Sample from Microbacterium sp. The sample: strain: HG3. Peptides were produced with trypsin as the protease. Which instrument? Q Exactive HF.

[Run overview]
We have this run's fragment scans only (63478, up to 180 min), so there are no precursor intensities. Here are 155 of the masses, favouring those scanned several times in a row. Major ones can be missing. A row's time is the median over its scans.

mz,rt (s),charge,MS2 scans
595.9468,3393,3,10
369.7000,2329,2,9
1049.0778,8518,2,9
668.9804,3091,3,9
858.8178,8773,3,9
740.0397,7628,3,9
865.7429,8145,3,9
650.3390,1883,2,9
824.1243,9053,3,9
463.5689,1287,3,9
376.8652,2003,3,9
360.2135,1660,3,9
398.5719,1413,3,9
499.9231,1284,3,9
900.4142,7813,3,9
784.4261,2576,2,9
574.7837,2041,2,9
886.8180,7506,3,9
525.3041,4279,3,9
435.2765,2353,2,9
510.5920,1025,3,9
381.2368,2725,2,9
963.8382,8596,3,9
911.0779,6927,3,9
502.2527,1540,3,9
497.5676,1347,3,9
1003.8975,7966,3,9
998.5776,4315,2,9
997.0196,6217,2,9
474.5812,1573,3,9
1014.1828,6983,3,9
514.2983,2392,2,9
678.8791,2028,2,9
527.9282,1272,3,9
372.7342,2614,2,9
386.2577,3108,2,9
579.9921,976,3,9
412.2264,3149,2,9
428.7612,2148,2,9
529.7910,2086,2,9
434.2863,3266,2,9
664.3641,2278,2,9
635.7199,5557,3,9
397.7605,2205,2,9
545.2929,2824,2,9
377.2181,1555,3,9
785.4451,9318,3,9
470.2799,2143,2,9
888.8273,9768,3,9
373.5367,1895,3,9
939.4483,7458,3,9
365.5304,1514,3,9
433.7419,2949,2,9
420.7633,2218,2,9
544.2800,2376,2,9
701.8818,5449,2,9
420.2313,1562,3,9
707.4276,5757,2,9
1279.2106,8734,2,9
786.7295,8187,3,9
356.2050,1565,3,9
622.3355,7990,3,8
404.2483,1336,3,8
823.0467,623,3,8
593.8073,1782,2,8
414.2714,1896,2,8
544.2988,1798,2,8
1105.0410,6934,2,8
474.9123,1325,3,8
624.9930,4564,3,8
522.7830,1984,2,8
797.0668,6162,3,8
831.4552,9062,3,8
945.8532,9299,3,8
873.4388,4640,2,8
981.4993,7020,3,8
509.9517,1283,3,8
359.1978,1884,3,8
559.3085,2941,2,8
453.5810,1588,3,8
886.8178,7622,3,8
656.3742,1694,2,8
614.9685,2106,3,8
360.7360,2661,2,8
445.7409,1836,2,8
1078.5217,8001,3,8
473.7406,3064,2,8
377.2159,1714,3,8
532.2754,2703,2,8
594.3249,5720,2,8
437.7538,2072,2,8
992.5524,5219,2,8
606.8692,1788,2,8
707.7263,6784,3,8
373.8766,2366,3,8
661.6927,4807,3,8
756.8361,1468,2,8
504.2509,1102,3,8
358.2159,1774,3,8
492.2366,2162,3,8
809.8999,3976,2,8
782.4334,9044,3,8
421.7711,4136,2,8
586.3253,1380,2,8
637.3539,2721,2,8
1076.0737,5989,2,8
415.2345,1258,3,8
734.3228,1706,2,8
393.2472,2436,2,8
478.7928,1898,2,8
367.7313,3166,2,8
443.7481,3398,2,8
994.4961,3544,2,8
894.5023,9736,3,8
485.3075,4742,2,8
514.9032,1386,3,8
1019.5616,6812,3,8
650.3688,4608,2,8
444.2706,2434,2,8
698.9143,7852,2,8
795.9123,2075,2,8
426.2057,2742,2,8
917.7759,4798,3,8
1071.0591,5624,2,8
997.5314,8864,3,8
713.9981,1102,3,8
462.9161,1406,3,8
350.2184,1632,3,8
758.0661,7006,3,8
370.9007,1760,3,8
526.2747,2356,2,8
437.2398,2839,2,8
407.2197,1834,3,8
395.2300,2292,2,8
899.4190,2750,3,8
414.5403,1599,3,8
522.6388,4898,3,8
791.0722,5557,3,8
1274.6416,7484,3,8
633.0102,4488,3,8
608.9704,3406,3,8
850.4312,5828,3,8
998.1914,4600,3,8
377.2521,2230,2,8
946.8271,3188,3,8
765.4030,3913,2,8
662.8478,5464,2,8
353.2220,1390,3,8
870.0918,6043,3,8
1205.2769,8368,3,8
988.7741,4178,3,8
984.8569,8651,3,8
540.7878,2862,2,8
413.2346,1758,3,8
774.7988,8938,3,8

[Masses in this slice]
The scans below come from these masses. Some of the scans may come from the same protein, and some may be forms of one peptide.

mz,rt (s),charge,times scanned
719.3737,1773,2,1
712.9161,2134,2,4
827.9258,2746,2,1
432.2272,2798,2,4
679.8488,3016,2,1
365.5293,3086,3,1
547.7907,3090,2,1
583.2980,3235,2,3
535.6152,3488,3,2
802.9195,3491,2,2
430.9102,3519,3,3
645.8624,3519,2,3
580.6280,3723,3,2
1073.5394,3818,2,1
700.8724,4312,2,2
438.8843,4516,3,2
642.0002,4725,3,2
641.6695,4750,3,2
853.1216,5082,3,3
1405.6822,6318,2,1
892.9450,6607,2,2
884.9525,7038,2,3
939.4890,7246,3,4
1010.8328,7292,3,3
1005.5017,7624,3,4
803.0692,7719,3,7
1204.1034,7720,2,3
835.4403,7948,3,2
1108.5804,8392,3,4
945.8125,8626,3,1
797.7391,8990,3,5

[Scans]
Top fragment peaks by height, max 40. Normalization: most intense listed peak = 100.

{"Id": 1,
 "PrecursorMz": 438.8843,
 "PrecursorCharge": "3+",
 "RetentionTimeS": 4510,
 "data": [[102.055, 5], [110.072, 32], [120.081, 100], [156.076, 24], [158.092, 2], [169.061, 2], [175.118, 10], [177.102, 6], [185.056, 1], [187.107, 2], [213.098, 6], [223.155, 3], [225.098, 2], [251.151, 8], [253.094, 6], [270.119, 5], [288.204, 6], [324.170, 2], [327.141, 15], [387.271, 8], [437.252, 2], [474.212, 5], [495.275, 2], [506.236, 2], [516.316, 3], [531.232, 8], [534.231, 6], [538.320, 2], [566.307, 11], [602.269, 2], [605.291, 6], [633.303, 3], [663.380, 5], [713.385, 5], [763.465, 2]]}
Peaks accounted for:
156.08 y1 +H
213.10 y2 +G
270.12 y3 +G
327.14 y4 +G
474.21 y5 +F
531.23 y6 +G
602.27 y7 +A
251.15 b2 +HL
495.28 b4 +ML
566.31 b5 +A
713.39 b6 +F
223.16 a2
538.32 a5
110.07 Imm-H
120.08 Imm-F
Candidate sequences: {"HLMLAFAGFGGGH": "99%"}
Source protein: Succinate dehydrogenase, cytochrome b556 subunit (sdhC, A0ACD4B9J3, Microbacterium maritypicum)

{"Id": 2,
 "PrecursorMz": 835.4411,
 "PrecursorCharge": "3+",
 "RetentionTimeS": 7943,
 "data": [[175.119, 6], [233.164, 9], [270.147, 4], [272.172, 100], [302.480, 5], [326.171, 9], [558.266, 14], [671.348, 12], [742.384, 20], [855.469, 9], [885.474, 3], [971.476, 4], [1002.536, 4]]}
Peaks accounted for:
175.12 y1 +R
272.17 y2 +P
742.38 y6
671.35 b12++
Candidate sequences: {"MTSTLERPTRPAQPPVGERQPR": "60%"}
Source protein: Sugar ABC transporter permease (cebF, A0A4Y3QKD5, Microbacterium testaceum), if the peptide is right

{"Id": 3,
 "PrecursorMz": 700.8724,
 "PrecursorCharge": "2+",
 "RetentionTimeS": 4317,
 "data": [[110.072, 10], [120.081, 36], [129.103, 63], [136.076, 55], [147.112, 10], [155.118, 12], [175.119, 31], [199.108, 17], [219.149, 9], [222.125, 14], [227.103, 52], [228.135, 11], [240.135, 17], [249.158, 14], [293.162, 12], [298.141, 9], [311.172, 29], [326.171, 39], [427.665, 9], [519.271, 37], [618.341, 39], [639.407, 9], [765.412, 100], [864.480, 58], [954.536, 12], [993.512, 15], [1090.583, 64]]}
Peaks accounted for:
175.12 y1 +R
519.27 y5
618.34 y6 +V
765.41 y7 +F
864.48 y8 +V
993.51 y9 +E
1090.58 y10 +P
240.14 b2 +[Gln->pyro-Glu]-QK
311.17 b3 +A
222.13 b2-H2O
293.16 b3-H2O
199.11 internal-PE-CO
227.10 internal-PE
298.14 internal-APE
326.17 internal-PEV
120.08 Imm-F
Candidate sequences: {"[Gln->pyro-Glu]-QKAPEVFVAMAAR": "99%"}

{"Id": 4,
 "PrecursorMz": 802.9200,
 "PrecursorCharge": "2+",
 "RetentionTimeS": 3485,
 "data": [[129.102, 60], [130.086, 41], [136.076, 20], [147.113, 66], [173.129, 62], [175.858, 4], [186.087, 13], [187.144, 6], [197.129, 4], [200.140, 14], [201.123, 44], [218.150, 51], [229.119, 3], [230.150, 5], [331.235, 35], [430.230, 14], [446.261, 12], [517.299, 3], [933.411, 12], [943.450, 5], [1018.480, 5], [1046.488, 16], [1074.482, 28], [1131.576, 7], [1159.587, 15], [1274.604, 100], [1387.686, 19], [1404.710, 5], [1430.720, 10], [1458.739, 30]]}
Peaks accounted for:
147.11 y1 +K
218.15 y2 +A
331.24 y3 +L
446.26 y4 +D
1404.71 y13
201.12 b2 +TV
933.41 b9
1046.49 b10 +L
1159.59 b11 +L
1274.60 b12 +D
1387.69 b13 +L
1458.74 b14 +A
129.10 y1-H2O
130.09 y1-NH3
200.14 y2-H2O
173.13 a2
1131.58 a11
229.12 internal-LD
Candidate sequences: {"TVMSGRGDELLDLAK": "99%"}
Source protein: Pyruvate dehydrogenase [ubiquinone] (poxB, A0A4Y4B5I4, Microbacterium maritypicum)

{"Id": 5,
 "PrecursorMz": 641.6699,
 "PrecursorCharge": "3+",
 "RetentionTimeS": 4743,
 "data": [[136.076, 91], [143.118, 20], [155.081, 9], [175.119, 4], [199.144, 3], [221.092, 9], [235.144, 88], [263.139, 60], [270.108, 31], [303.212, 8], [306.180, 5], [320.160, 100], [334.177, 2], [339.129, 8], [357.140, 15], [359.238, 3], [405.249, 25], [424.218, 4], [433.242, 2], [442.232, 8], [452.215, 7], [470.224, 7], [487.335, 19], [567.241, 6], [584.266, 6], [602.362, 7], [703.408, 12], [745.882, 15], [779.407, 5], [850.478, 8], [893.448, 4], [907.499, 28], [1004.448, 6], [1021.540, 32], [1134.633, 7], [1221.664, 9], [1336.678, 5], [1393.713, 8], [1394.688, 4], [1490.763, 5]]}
Peaks accounted for:
303.21 y2 +RK
487.34 y4 +AL
602.36 y5 +D
703.41 y6 +T
850.48 y7 +F
907.50 y8 +G
1021.54 y9 +N
1134.63 y10 +L
1221.66 y11 +S
1336.68 y12 +D
1393.71 y13 +G
1490.76 y14 +P
745.88 y14++
263.14 b2 +VY
320.16 b3 +G
433.24 b4 +I
235.14 a2
405.25 a4
155.08 internal-PG
221.09 internal-YG
270.11 internal-PGD
334.18 internal-YGI
357.14 internal-PGDS
470.22 internal-PGDSL
584.27 internal-PGDSLN
136.08 Imm-Y
Candidate sequences: {"VYGIPGDSLNGFTDALRK": "50%", "VYGLPGDSLNGFTDALRK": "50%"}
Source protein: Pyruvate dehydrogenase [ubiquinone] (poxB, A0A4Y4B5I4, Microbacterium maritypicum)

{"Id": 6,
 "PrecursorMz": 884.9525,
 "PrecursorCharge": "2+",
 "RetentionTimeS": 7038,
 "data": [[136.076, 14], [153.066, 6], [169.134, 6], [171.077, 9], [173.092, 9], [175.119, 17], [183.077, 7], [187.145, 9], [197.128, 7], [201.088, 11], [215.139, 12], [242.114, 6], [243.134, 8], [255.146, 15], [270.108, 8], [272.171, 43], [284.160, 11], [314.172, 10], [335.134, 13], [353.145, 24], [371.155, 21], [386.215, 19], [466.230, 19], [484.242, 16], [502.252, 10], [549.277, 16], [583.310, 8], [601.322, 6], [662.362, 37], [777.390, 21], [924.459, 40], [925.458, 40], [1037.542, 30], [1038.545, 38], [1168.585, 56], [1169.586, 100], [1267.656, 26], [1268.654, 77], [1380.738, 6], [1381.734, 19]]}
Peaks accounted for:
175.12 y1 +R
272.17 y2 +P
386.22 y3 +N
549.28 y4 +Y
662.36 y5 +I
777.39 y6 +D
924.46 y7 +F
1037.54 y8 +L
1168.59 y9 +M
1267.66 y10 +V
1380.74 y11 +L
201.09 b2 +EA
502.25 b5 +STL
601.32 b6 +V
255.15 y2-NH3
183.08 b2-H2O
270.11 b3-H2O
371.16 b4-H2O
484.24 b5-H2O
583.31 b6-H2O
173.09 a2
187.15 internal-TL-CO
197.13 internal-TL-H2O
215.14 internal-TL
136.08 Imm-Y
925.46 y7 M+1
1038.55 y8 M+1
Candidate sequences: {"EASTLVMLFDIYNPR": "50%", "EASTLVMIFDIYNPR": "50%"}
Source protein: Type I glutamate--ammonia ligase (glnA, A0ACD4BAB0, Microbacterium maritypicum)

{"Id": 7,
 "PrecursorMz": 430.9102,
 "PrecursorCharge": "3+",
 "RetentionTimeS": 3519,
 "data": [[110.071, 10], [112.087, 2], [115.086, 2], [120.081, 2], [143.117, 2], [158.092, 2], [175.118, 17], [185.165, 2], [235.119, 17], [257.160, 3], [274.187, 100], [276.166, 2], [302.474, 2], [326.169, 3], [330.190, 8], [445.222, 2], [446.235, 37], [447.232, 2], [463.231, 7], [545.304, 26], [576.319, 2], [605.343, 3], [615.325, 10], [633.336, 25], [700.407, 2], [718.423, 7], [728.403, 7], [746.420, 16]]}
Peaks accounted for:
175.12 y1 +R
274.19 y2 +V
446.24 y4 +GD
545.30 y5 +V
235.12 b2 +HP
463.23 b4 +LD
576.32 b5 +L
633.34 b6 +G
746.42 b7 +L
158.09 y1-NH3
257.16 y2-NH3
330.19 b3-H2O
445.22 b4-H2O
615.33 b6-H2O
728.40 b7-H2O
605.34 a6
718.42 a7
326.17 internal-PLD
110.07 Imm-H
112.09 Imm-R-NH3
Candidate sequences: {"HPLDLGLVGDVR": "99%"}
Source protein: Pyruvate dehydrogenase [ubiquinone] (poxB, A0A4Y4B5I4, Microbacterium maritypicum)

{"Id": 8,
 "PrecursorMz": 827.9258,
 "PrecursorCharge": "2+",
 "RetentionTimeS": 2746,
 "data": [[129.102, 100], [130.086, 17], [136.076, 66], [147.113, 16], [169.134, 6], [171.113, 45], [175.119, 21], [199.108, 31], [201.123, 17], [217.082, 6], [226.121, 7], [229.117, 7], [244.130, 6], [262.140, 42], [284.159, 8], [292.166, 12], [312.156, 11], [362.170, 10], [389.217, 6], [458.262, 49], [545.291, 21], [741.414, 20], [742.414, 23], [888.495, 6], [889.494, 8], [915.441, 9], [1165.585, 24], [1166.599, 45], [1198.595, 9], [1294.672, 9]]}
Peaks accounted for:
147.11 y1 +K
262.14 y2 +D
458.26 y4 +PV
545.29 y5 +S
741.41 y7 +PV
888.50 y8 +F
1165.59 y11 +GGY
199.11 b2 +TP
362.17 b3 +Y
129.10 y1-H2O
130.09 y1-NH3
244.13 y2-H2O
171.11 a2
284.16 internal-PVS
292.17 internal-YK
312.16 internal-PVD
389.22 internal-PYK
136.08 Imm-Y
Candidate sequences: {"TPYKGGYFPVSPVDK": "99%"}
Source protein: Type I glutamate--ammonia ligase (glnA, A0ACD4BAB0, Microbacterium maritypicum)

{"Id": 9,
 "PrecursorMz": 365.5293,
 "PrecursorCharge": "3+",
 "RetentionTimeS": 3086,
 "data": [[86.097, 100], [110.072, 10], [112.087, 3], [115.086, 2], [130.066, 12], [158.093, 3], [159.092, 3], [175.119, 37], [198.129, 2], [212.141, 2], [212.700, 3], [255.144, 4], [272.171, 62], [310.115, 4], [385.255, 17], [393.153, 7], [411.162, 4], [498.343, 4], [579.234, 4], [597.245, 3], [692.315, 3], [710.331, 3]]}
Peaks accounted for:
175.12 y1 +R
272.17 y2 +P
385.26 y3 +L
498.34 y4 +L
310.12 b3 +DGH
411.16 b4 +T
597.25 b5 +W
710.33 b6 +L
158.09 y1-NH3
255.14 y2-NH3
393.15 b4-H2O
579.23 b5-H2O
692.32 b6-H2O
86.10 Imm-L/I
110.07 Imm-H
112.09 Imm-R-NH3
159.09 Imm-W
Candidate sequences: {"DGHTWLLPR": "99%"}
Source protein: Transcriptional repressor LexA (lexA, A0ACD4BA05, Microbacterium maritypicum)

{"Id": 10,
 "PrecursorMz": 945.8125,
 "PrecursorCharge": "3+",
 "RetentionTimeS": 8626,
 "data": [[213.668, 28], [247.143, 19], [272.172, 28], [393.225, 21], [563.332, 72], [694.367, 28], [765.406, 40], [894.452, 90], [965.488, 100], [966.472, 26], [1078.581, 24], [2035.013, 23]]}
Peaks accounted for:
393.23 y3 +FAR
563.33 y5 +GI
694.37 y6 +M
765.41 y7 +A
894.45 y8 +E
965.49 y9 +A
1078.58 y10 +I
247.14 internal-FV
Candidate sequences: {"AAGFVTYGTGLENPSFAAIAEAMGIFAR picked at isotope +3": "85%"}
Source protein: Pyruvate dehydrogenase [ubiquinone] (poxB, A0A4Y4B5I4, Microbacterium maritypicum)

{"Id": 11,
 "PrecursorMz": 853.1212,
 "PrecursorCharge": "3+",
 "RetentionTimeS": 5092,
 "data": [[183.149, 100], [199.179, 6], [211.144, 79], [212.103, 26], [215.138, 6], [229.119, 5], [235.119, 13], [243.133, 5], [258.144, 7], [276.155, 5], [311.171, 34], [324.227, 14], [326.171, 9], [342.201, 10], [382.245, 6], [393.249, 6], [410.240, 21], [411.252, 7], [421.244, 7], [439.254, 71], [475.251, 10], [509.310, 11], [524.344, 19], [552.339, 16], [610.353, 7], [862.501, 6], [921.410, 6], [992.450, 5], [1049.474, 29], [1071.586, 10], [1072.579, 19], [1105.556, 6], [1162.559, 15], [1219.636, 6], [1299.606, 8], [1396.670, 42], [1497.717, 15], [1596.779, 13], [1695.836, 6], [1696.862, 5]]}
Peaks accounted for: no ion series assigned
Candidate sequences: no confident match

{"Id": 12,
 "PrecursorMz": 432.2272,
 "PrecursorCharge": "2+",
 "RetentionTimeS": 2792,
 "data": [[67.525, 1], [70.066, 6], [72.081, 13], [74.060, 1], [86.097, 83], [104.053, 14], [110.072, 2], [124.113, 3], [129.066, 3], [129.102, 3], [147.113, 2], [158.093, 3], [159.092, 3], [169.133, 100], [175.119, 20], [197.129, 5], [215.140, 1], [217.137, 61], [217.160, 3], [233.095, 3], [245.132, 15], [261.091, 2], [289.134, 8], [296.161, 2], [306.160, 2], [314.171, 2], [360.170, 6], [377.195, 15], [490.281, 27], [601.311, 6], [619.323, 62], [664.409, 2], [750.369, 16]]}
Peaks accounted for:
175.12 y1 +R
306.16 y2 +M
377.20 y3 +A
490.28 y4 +I
619.32 y5 +E
750.37 y6 +M
245.13 b2 +LM
158.09 y1-NH3
289.13 y2-NH3
360.17 y3-NH3
601.31 y5-H2O
217.14 a2
233.10 internal-ME-CO
261.09 internal-ME
296.16 internal-EIA-H2O
314.17 internal-EIA
86.10 Imm-L/I
104.05 Imm-M
Candidate sequences: {"LMEIAMR": "99%"}
Source protein: Pyruvate dehydrogenase [ubiquinone] (poxB, A0A4Y4B5I4, Microbacterium maritypicum)

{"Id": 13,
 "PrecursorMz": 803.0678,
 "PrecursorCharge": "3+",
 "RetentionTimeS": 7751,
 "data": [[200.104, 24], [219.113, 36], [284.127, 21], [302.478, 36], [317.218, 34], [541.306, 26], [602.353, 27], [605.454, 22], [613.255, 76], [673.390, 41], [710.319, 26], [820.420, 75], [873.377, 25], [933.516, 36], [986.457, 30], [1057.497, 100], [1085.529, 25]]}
Peaks accounted for:
317.22 y3 +GIK
602.35 y6 +GLD
673.39 y7 +A
820.42 y8 +M[Oxidation]
933.52 y9 +L
284.13 b3 +APD
613.26 b7
710.32 b8 +P
873.38 b9 +Y
986.46 b10 +L
1057.50 b11 +A
200.10 internal-AQ
219.11 internal-AF
Candidate sequences: {"APDASGNPYLAFAAQLM[Oxidation]AGLDGIK": "65%", "APDASGNPYLAFAAQLM[Oxidation]AGIDGIK": "20%"}
Source protein: Type I glutamate--ammonia ligase (glnA, A0ACD4BAB0, Microbacterium maritypicum)

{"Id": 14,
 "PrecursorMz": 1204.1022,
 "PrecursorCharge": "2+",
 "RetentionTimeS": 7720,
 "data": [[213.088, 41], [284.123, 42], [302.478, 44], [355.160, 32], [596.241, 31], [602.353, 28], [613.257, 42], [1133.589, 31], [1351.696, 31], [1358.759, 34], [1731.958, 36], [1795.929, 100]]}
Peaks accounted for:
602.35 y6
284.12 b3 +APD
355.16 b4 +A
613.26 b7 +SGN
596.24 b7-NH3
Candidate sequences: {"APDASGNPYLAFAAQLM[Oxidation]AGLDGIK": "45%", "APDASGNPYLAFAAQLM[Oxidation]AGIDGIK": "15%"}
Source protein: Type I glutamate--ammonia ligase (glnA, A0ACD4BAB0, Microbacterium maritypicum), if the peptide is right

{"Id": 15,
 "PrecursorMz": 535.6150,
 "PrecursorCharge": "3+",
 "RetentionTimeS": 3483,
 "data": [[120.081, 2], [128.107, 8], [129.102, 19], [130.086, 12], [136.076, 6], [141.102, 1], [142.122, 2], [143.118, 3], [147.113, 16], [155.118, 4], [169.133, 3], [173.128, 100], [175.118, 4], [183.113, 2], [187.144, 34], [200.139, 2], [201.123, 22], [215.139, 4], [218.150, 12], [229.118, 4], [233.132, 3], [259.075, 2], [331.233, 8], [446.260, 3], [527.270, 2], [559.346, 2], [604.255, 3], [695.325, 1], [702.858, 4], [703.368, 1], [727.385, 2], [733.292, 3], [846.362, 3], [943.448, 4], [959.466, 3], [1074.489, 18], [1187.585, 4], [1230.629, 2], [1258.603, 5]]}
The same neutral mass as scan 4, at another charge and at about the same time. The peaks in common include scan 4's b2, y1, y2, y3 and y4.
Peaks accounted for:
147.11 y1 +K
218.15 y2 +A
331.23 y3 +L
446.26 y4 +D
559.35 y5 +L
702.86 y13++
201.12 b2 +TV
129.10 y1-H2O
130.09 y1-NH3
200.14 y2-H2O
183.11 b2-H2O
173.13 a2
229.12 internal-LD
Candidate sequences: {"TVMSGRGDELLDLAK": "90%"}
Source protein: Pyruvate dehydrogenase [ubiquinone] (poxB, A0A4Y4B5I4, Microbacterium maritypicum)

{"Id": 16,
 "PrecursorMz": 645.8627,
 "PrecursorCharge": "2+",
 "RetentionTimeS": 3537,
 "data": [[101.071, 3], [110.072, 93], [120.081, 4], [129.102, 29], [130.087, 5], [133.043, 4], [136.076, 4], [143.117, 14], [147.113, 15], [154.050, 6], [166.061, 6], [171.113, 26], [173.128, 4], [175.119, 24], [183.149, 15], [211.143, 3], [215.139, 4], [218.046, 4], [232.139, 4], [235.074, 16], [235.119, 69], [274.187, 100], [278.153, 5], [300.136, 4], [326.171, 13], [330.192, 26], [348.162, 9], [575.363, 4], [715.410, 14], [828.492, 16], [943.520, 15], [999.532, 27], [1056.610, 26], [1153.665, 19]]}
Same neutral mass as scan 7, at another charge and at about the same time. Shared peaks include scan 7's b2, y1 and y2.
Peaks accounted for:
175.12 y1 +R
274.19 y2 +V
715.41 y7
828.49 y8 +L
943.52 y9 +D
1056.61 y10 +L
1153.67 y11 +P
235.12 b2 +HP
330.19 b3-H2O
999.53 b10-H2O
143.12 internal-LG-CO
171.11 internal-LG
183.15 internal-PL-CO
211.14 internal-PL
326.17 internal-PLD
110.07 Imm-H
Candidate sequences: {"HPLDLGLVGDVR": "99%"}
Source protein: Pyruvate dehydrogenase [ubiquinone] (poxB, A0A4Y4B5I4, Microbacterium maritypicum)

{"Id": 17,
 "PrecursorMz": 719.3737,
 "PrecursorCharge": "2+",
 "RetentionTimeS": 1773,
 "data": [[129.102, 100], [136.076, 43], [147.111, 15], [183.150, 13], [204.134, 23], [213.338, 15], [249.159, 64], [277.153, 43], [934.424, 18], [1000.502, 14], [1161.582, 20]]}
Peaks accounted for:
147.11 y1 +K
204.13 y2 +G
934.42 y8
1161.58 y10 +VK
277.15 b2 +YI
129.10 y1-H2O
249.16 a2
136.08 Imm-Y
Candidate sequences: {"YIVKNTAEEWGK": "90%"}
Source protein: Type I glutamate--ammonia ligase (glnA, A0ACD4BAB0, Microbacterium maritypicum)

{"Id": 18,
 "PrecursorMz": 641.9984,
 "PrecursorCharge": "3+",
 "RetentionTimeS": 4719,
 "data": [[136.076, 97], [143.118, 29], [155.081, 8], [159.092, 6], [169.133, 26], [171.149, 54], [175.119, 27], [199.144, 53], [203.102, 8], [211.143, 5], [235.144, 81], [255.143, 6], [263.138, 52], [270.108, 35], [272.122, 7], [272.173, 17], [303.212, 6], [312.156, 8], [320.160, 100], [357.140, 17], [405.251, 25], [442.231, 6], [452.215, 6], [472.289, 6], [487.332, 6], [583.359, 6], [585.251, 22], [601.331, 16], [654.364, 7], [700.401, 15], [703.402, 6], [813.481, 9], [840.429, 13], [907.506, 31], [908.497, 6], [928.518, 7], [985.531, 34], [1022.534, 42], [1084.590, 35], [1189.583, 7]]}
Peaks accounted for:
303.21 y2 +RK
487.33 y4 +AL
703.40 y6 +TD
907.51 y8 +GF
1022.53 y9 +N[Deamidated]
263.14 b2 +VY
320.16 b3 +G
235.14 a2
155.08 internal-PG
211.14 internal-IP
270.11 internal-PGD
357.14 internal-PGDS
585.25 internal-PGDSLN[Deamidated]
136.08 Imm-Y
Candidate sequences: {"VYGIPGDSLN[Deamidated]GFTDALRK": "60%", "VYGLPGDSLN[Deamidated]GFTDALRK": "30%"}
Source protein: Pyruvate dehydrogenase [ubiquinone] (poxB, A0A4Y4B5I4, Microbacterium maritypicum)

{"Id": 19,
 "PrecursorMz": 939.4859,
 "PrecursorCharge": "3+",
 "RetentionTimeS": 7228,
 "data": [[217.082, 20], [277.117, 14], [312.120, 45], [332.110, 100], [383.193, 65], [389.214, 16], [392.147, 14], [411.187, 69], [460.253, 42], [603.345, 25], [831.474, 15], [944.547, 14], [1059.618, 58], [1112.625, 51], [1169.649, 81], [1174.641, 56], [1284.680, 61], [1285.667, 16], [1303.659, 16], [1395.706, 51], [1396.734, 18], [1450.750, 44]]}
Peaks accounted for:
603.35 y5
944.55 y8 +LLD
1112.63 y10 +PA
1169.65 y11 +G
1284.68 y12 +D
217.08 b2 +SE
332.11 b3 +D
1395.71 b13
383.19 internal-PDAV
Candidate sequences: {"SEDLPDAVREVLAHDGPALLDVVTER": "90%"}
Source protein: Pyruvate dehydrogenase [ubiquinone] (poxB, A0A4Y4B5I4, Microbacterium maritypicum)
Further peaks fit a co-eluting peptide: QEAVFEDPYILIANQK/2 at m/z 939.49, with y3 389.21, y4 460.25, y9 1059.62, y10 1174.64, y12 1450.75

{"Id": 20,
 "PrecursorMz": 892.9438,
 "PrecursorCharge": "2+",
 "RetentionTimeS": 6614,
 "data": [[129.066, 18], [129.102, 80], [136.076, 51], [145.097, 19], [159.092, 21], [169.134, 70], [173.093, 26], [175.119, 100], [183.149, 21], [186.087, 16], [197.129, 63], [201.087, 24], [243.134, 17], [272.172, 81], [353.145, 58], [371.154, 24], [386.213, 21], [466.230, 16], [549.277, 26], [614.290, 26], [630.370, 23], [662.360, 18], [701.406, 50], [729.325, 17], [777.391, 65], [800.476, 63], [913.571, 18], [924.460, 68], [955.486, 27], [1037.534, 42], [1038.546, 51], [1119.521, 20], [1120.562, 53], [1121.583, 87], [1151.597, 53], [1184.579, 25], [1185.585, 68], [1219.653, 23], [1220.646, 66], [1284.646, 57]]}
Peaks accounted for:
175.12 y1 +R
272.17 y2 +P
386.21 y3 +N
549.28 y4 +Y
662.36 y5 +I
777.39 y6 +D
924.46 y7 +F
1037.53 y8 +L
1184.58 y9 +M[Oxidation]
201.09 b2 +EA
1219.65 y10-CH4SO
371.15 b4-H2O
173.09 a2
136.08 Imm-Y
1038.55 y8 M+1
Candidate sequences: {"EASTLVM[Oxidation]LFDIYNPR": "45%", "EASTLVM[Oxidation]IFDIYNPR": "45%"}
Source protein: Type I glutamate--ammonia ligase (glnA, A0ACD4BAB0, Microbacterium maritypicum)

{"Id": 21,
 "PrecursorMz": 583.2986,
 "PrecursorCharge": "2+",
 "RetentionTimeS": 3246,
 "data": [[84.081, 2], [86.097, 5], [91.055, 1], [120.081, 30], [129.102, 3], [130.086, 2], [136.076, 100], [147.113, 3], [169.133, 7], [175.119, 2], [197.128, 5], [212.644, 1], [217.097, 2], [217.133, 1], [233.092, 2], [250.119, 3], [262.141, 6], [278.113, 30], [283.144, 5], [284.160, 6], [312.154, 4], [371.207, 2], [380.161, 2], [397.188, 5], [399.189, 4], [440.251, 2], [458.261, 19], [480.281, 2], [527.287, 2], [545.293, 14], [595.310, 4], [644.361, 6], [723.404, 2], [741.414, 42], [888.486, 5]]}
Compared with scan 8, the neutral mass is about 489.25 Da lighter. Shared peaks include that scan's y1, y2, y4, y5, y7 and y8.
Peaks accounted for:
147.11 y1 +K
262.14 y2 +D
458.26 y4 +PV
545.29 y5 +S
644.36 y6 +V
741.41 y7 +P
371.21 y7++
888.49 y8 +F
278.11 b3 +GGY
129.10 y1-H2O
130.09 y1-NH3
440.25 y4-H2O
527.29 y5-H2O
723.40 y7-H2O
250.12 a3
169.13 internal-PV-CO
197.13 internal-PV
284.16 internal-PVS
312.15 internal-PVD
399.19 internal-SPVD
480.28 internal-PVSPV
595.31 internal-PVSPVD
84.08 Imm-K-NH3
120.08 Imm-F
136.08 Imm-Y
Candidate sequences: {"GGYFPVSPVDK": "99%"}
Source protein: Type I glutamate--ammonia ligase (glnA, A0ACD4BAB0, Microbacterium maritypicum)

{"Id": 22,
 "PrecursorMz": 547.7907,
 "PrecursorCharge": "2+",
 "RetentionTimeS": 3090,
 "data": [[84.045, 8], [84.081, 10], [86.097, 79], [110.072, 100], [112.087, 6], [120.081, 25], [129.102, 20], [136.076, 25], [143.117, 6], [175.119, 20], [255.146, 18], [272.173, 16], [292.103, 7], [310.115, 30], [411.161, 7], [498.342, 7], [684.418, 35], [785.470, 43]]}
Same neutral mass as scan 9, in a different charge state and at about the same time. Shared peaks include that scan's b3, b4, y1, y2 and y4.
Peaks accounted for:
175.12 y1 +R
272.17 y2 +P
498.34 y4 +LL
684.42 y5 +W
785.47 y6 +T
310.12 b3 +DGH
411.16 b4 +T
255.15 y2-NH3
292.10 b3-H2O
86.10 Imm-L/I
110.07 Imm-H
112.09 Imm-R-NH3
Candidate sequences: {"DGHTWLLPR": "99%"}
Source protein: Transcriptional repressor LexA (lexA, A0ACD4BA05, Microbacterium maritypicum)

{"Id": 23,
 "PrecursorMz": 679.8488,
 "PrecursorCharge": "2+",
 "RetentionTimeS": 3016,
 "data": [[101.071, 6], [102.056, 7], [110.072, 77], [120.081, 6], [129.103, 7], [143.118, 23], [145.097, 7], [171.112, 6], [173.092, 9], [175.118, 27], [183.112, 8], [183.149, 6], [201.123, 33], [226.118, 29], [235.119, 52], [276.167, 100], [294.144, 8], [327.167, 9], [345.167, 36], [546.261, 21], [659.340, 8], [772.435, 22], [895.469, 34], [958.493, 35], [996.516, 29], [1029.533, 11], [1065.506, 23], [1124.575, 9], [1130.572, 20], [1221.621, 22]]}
Peaks accounted for:
175.12 y1 +R
276.17 y2 +T
895.47 y7
996.52 y8 +T
1124.58 y9 +Q
1221.62 y10 +P
235.12 b2 +HP
345.17 b3-H2O
1065.51 b9-H2O
226.12 internal-PQ
327.17 internal-PQT
101.07 Imm-Q
110.07 Imm-H
120.08 Imm-F
Candidate sequences: {"HPQTPLFFDTR": "99%"}

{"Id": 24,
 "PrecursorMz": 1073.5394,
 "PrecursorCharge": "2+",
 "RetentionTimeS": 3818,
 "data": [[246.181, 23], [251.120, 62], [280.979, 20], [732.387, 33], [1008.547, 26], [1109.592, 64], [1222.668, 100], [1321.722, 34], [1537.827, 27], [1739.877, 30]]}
Peaks accounted for:
246.18 y2 +VK
732.39 y6
1008.55 y8 +YI
1109.59 y9 +T
1222.67 y10 +L
1321.72 y11 +V
1537.83 y13 +SE
1739.88 y15 +DS
251.12 a2
Candidate sequences: {"MFKDSSEVLTYIKENDVK": "90%"}
Source protein: Type I glutamate--ammonia ligase (glnA, A0ACD4BAB0, Microbacterium maritypicum)

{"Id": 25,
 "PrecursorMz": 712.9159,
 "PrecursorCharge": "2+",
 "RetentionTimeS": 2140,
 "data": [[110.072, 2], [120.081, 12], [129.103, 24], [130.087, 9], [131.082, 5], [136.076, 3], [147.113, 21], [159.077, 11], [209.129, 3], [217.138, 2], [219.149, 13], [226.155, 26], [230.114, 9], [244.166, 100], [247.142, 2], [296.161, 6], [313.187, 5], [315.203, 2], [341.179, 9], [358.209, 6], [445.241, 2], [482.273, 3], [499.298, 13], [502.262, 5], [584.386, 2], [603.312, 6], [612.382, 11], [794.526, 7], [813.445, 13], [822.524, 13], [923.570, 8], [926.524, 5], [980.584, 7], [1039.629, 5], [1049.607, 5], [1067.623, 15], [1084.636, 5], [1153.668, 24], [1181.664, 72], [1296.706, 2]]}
Peaks accounted for:
147.11 y1 +K
244.17 y2 +P
358.21 y3 +N
445.24 y4 +S
502.26 y5 +G
603.31 y6 +T
813.45 y8 +PI
926.52 y9 +I
159.08 b2 +SA
230.11 b3 +A
499.30 b5 +IR
612.38 b6 +I
822.52 b8 +PI
923.57 b9 +T
980.58 b10 +G
1067.62 b11 +S
1181.66 b12 +N
129.10 y1-H2O
130.09 y1-NH3
226.16 y2-H2O
341.18 y3-NH3
482.27 b5-NH3
1049.61 b11-H2O
131.08 a2
584.39 a6
794.53 a8
1039.63 a11
1153.67 a12
Candidate sequences: {"SAAIRIPITGSNPK": "99%"}
Source protein: Type I glutamate--ammonia ligase (glnA, A0ACD4BAB0, Microbacterium maritypicum)

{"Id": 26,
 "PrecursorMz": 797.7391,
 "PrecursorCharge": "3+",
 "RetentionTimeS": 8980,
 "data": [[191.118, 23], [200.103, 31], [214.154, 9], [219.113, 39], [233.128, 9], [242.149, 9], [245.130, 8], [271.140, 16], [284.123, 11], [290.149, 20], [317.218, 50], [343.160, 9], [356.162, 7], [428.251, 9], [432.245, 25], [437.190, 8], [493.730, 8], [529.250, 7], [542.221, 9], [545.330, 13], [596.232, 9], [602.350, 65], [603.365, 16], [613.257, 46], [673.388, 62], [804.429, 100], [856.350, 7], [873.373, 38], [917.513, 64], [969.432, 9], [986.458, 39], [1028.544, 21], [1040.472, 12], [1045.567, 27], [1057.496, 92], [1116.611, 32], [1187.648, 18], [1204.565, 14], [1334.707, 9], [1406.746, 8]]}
Peaks accounted for:
317.22 y3 +GIK
432.25 y4 +D
545.33 y5 +L
602.35 y6 +G
673.39 y7 +A
804.43 y8 +M
917.51 y9 +L
1045.57 y10 +Q
1116.61 y11 +A
1187.65 y12 +A
1334.71 y13 +F
284.12 b3 +APD
613.26 b7
873.37 b9 +PY
986.46 b10 +L
1057.50 b11 +A
1204.57 b12 +F
1028.54 y10-NH3
596.23 b7-NH3
856.35 b9-NH3
969.43 b10-NH3
1040.47 b11-NH3
191.12 internal-AF-CO
200.10 internal-AQ
214.15 internal-QL-CO
219.11 internal-AF
242.15 internal-QL
245.13 internal-LM
271.14 internal-AAQ
290.15 internal-AFA
343.16 internal-GLDG
542.22 internal-PDASGN
Candidate sequences: {"APDASGNPYLAFAAQLMAGLDGIK": "75%", "APDASGNPYLAFAAQLMAGIDGIK": "25%"}
Source protein: Type I glutamate--ammonia ligase (glnA, A0ACD4BAB0, Microbacterium maritypicum)

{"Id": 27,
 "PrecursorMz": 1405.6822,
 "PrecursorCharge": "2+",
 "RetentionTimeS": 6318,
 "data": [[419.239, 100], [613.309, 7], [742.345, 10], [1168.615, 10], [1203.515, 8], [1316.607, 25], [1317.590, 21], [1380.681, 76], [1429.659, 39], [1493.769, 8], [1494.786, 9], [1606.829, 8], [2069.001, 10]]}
Peaks accounted for:
419.24 y3 +PFR
1168.62 y10
1380.68 y12 +PD
1493.77 y13 +I
1606.83 y14 +L
613.31 b6
742.35 b7 +E
1203.52 b11
1316.61 b12 +L
1429.66 b13 +I
Candidate sequences: {"GFASIHESDMQLIPDVTTAYVDPFR picked at isotope +1": "90%"}
Source protein: Type I glutamate--ammonia ligase (glnA, A0ACD4BAB0, Microbacterium maritypicum)

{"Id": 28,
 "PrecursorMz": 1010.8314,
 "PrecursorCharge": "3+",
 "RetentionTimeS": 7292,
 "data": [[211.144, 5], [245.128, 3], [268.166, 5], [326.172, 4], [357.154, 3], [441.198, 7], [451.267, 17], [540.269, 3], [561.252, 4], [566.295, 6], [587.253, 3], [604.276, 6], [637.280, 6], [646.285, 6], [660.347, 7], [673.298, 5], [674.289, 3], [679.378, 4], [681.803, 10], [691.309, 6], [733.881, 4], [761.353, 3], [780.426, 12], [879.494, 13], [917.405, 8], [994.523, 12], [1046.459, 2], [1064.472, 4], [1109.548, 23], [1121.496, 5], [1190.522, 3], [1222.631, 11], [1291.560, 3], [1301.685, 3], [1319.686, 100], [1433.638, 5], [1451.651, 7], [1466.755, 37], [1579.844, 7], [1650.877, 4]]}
Peaks accounted for:
451.27 y3 +YLR
566.30 y4 +D
679.38 y5 +L
780.43 y6 +T
879.49 y7 +V
994.52 y8 +D
1109.55 y9 +D
1222.63 y10 +I
1319.69 y11 +P
660.35 y11++
1466.76 y12 +F
733.88 y12++
1579.84 y13 +I
1650.88 y14 +A
604.28 b6
691.31 b7 +S
917.41 b9 +PE
1064.47 b10 +F
1121.50 b11 +G
1451.65 b15
1301.69 y11-H2O
268.17 b3-H2O
587.25 b6-NH3
673.30 b7-H2O
674.29 b7-NH3
1046.46 b10-H2O
1190.52 b12-H2O
1291.56 b13-H2O
1433.64 b15-H2O
211.14 internal-PI
245.13 internal-FP
326.17 internal-PID
441.20 internal-PIDD
540.27 internal-PIDDV
Candidate sequences: {"ATIGNM[Oxidation]SPEFGSTAAIFPIDDVTLDYLR": "99%"}

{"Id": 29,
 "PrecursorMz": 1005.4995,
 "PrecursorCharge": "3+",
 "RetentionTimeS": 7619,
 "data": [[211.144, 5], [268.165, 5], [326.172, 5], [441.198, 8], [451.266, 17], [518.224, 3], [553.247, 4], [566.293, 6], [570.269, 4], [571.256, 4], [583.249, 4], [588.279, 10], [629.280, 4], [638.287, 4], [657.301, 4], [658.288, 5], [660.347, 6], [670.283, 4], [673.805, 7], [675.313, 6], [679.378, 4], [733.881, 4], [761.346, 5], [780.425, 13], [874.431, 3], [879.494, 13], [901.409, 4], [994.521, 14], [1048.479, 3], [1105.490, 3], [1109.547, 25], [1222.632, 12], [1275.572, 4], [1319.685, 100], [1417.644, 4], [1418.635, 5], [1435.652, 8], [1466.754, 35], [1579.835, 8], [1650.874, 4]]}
Relative to scan 28, this peptide measures about 16.00 Da lighter. Recurring here: scan 28's y9, y10, y11, y11++, y12, y12++, y13 and y14. Shifted by that mass: scan 28's b6 to 588.28, b7 to 675.31, b9 to 901.41, b10 to 1048.48, b11 to 1105.49.
Peaks accounted for:
451.27 y3 +YLR
566.29 y4 +D
679.38 y5 +L
780.43 y6 +T
879.49 y7 +V
994.52 y8 +D
1109.55 y9 +D
1222.63 y10 +I
1319.69 y11 +P
660.35 y11++
1466.75 y12 +F
733.88 y12++
1579.84 y13 +I
1650.87 y14 +A
588.28 b6
675.31 b7 +S
901.41 b9 +PE
1048.48 b10 +F
1105.49 b11 +G
1435.65 b15
268.17 b3-H2O
570.27 b6-H2O
571.26 b6-NH3
657.30 b7-H2O
658.29 b7-NH3
1275.57 b13-H2O
1417.64 b15-H2O
1418.64 b15-NH3
211.14 internal-PI
326.17 internal-PID
441.20 internal-PIDD
518.22 internal-PEFGS
Candidate sequences: {"ATIGNMSPEFGSTAAIFPIDDVTLDYLR": "99%"}

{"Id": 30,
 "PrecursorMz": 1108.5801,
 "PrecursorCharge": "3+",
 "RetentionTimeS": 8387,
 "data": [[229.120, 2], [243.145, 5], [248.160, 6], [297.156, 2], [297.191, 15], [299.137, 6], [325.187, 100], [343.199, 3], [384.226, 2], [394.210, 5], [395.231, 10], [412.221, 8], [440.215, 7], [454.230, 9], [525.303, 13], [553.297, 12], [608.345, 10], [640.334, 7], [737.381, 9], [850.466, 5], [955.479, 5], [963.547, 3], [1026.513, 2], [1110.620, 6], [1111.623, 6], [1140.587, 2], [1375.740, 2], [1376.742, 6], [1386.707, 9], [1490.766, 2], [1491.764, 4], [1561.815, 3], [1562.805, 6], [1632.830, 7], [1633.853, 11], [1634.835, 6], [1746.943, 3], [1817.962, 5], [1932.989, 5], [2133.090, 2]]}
Peaks accounted for:
248.16 y2 +TK
395.23 y3 +F
608.35 y6 +GGV
737.38 y7 +E
850.47 y8 +L
963.55 y9 +L
1110.62 y10 +F
1375.74 y12 +HQ
1490.77 y13 +D
1561.82 y14 +A
1632.83 y15 +A
229.12 b2 +DI
454.23 b4 +PQ
553.30 b5 +V
525.30 a5
299.14 internal-PNS
325.19 internal-PQV
412.22 internal-PNSL
640.33 internal-PNSLLD
1111.62 y10 M+1
Candidate sequences: {"DIPQVPNSLLDSLDALAADHQFLLEGGVFTK": "90%"}
Source protein: Type I glutamate--ammonia ligase (glnA, A0ACD4BAB0, Microbacterium maritypicum)

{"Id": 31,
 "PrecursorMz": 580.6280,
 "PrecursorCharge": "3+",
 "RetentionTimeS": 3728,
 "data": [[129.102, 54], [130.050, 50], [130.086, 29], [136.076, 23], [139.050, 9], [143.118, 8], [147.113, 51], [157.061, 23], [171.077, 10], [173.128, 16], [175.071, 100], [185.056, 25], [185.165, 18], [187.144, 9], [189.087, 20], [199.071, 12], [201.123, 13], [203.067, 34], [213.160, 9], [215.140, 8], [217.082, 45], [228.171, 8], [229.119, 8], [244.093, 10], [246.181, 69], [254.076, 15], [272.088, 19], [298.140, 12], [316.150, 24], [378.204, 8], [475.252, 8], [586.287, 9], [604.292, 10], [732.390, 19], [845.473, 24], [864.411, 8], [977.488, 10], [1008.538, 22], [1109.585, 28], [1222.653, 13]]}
Against scan 24, the neutral mass is about 406.20 Da lighter. Shared peaks include scan 24's y2, y6, y8 and y9.
Peaks accounted for:
147.11 y1 +K
246.18 y2 +V
475.25 y4 +ND
604.29 y5 +E
732.39 y6 +K
845.47 y7 +I
1008.54 y8 +Y
1109.59 y9 +T
203.07 b2 +DS
129.10 y1-H2O
130.09 y1-NH3
228.17 y2-H2O
586.29 y5-H2O
185.06 b2-H2O
272.09 b3-H2O
175.07 a2
185.17 internal-VL-CO
187.14 internal-LT-CO
189.09 internal-SE-CO
199.07 internal-SE-H2O
201.12 internal-EV-CO
213.16 internal-VL
215.14 internal-LT
217.08 internal-SE
229.12 internal-EV
244.09 internal-EN
298.14 internal-SEV-H2O
316.15 internal-SEV
378.20 internal-LTY
136.08 Imm-Y
Candidate sequences: {"DSSEVLTYIKENDVK": "99%"}
Source protein: Type I glutamate--ammonia ligase (glnA, A0ACD4BAB0, Microbacterium maritypicum)

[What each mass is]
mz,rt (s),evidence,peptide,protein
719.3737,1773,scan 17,YIVKNTAEEWGK,glnA
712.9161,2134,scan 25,SAAIRIPITGSNPK,glnA
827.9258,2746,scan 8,TPYKGGYFPVSPVDK,glnA
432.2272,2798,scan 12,LMEIAMR,poxB
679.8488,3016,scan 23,HPQTPLFFDTR,-
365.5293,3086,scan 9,DGHTWLLPR,lexA
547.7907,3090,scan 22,DGHTWLLPR,lexA
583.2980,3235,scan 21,GGYFPVSPVDK,glnA
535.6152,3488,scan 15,TVMSGRGDELLDLAK,poxB
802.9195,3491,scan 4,TVMSGRGDELLDLAK,poxB
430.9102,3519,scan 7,HPLDLGLVGDVR,poxB
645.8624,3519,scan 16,HPLDLGLVGDVR,poxB
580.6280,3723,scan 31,DSSEVLTYIKENDVK,glnA
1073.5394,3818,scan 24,MFKDSSEVLTYIKENDVK,glnA
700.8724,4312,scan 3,[Gln->pyro-Glu]-QKAPEVFVAMAAR,-
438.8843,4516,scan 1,HLMLAFAGFGGGH,sdhC
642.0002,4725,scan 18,VYGIPGDSLN[Deamidated]GFTDALRK (I or L uncertain),poxB
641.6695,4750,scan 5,VYGIPGDSLNGFTDALRK (I or L uncertain),poxB
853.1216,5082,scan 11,not assigned,-
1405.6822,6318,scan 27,GFASIHESDMQLIPDVTTAYVDPFR picked at isotope +1,glnA
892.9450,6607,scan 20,EASTLVM[Oxidation]LFDIYNPR (I or L uncertain),glnA
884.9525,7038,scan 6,EASTLVMLFDIYNPR (I or L uncertain),glnA
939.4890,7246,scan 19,SEDLPDAVREVLAHDGPALLDVVTER,poxB
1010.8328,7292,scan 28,ATIGNM[Oxidation]SPEFGSTAAIFPIDDVTLDYLR,-
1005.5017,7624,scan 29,ATIGNMSPEFGSTAAIFPIDDVTLDYLR,-
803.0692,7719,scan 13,APDASGNPYLAFAAQLM[Oxidation]AGLDGIK (I or L uncertain),glnA
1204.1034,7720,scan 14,APDASGNPYLAFAAQLM[Oxidation]AGLDGIK (only a guess),"glnA, if the peptide is right"
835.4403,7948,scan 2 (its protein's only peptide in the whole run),MTSTLERPTRPAQPPVGERQPR (uncertain),"cebF, if the peptide is right (rests on one peptide)"
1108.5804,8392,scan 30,DIPQVPNSLLDSLDALAADHQFLLEGGVFTK,glnA
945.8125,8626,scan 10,AAGFVTYGTGLENPSFAAIAEAMGIFAR picked at isotope +3,poxB
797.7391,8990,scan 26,APDASGNPYLAFAAQLMAGLDGIK (I or L uncertain),glnA

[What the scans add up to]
- Scans 4, 5, 7, 10, 12, 15, 16, 18 and 19: 6 peptides of Pyruvate dehydrogenase [ubiquinone] (poxB, A0A4Y4B5I4, Microbacterium maritypicum). These scans cover residues 20-37, 139-145, 300-311, 472-499, 504-529 and 553-567 of its 574 residues.
- Scans 6, 8, 13, 17, 20, 21, 24, 25, 26, 27, 30 and 31: 10 peptides of Type I glutamate--ammonia ligase (glnA, A0ACD4BAB0, Microbacterium maritypicum). These scans cover residues 1-18, 59-98, 176-190, 243-254, 344-357, 365-388 and 411-441 of its 474 residues. Scan 14 may belong here too.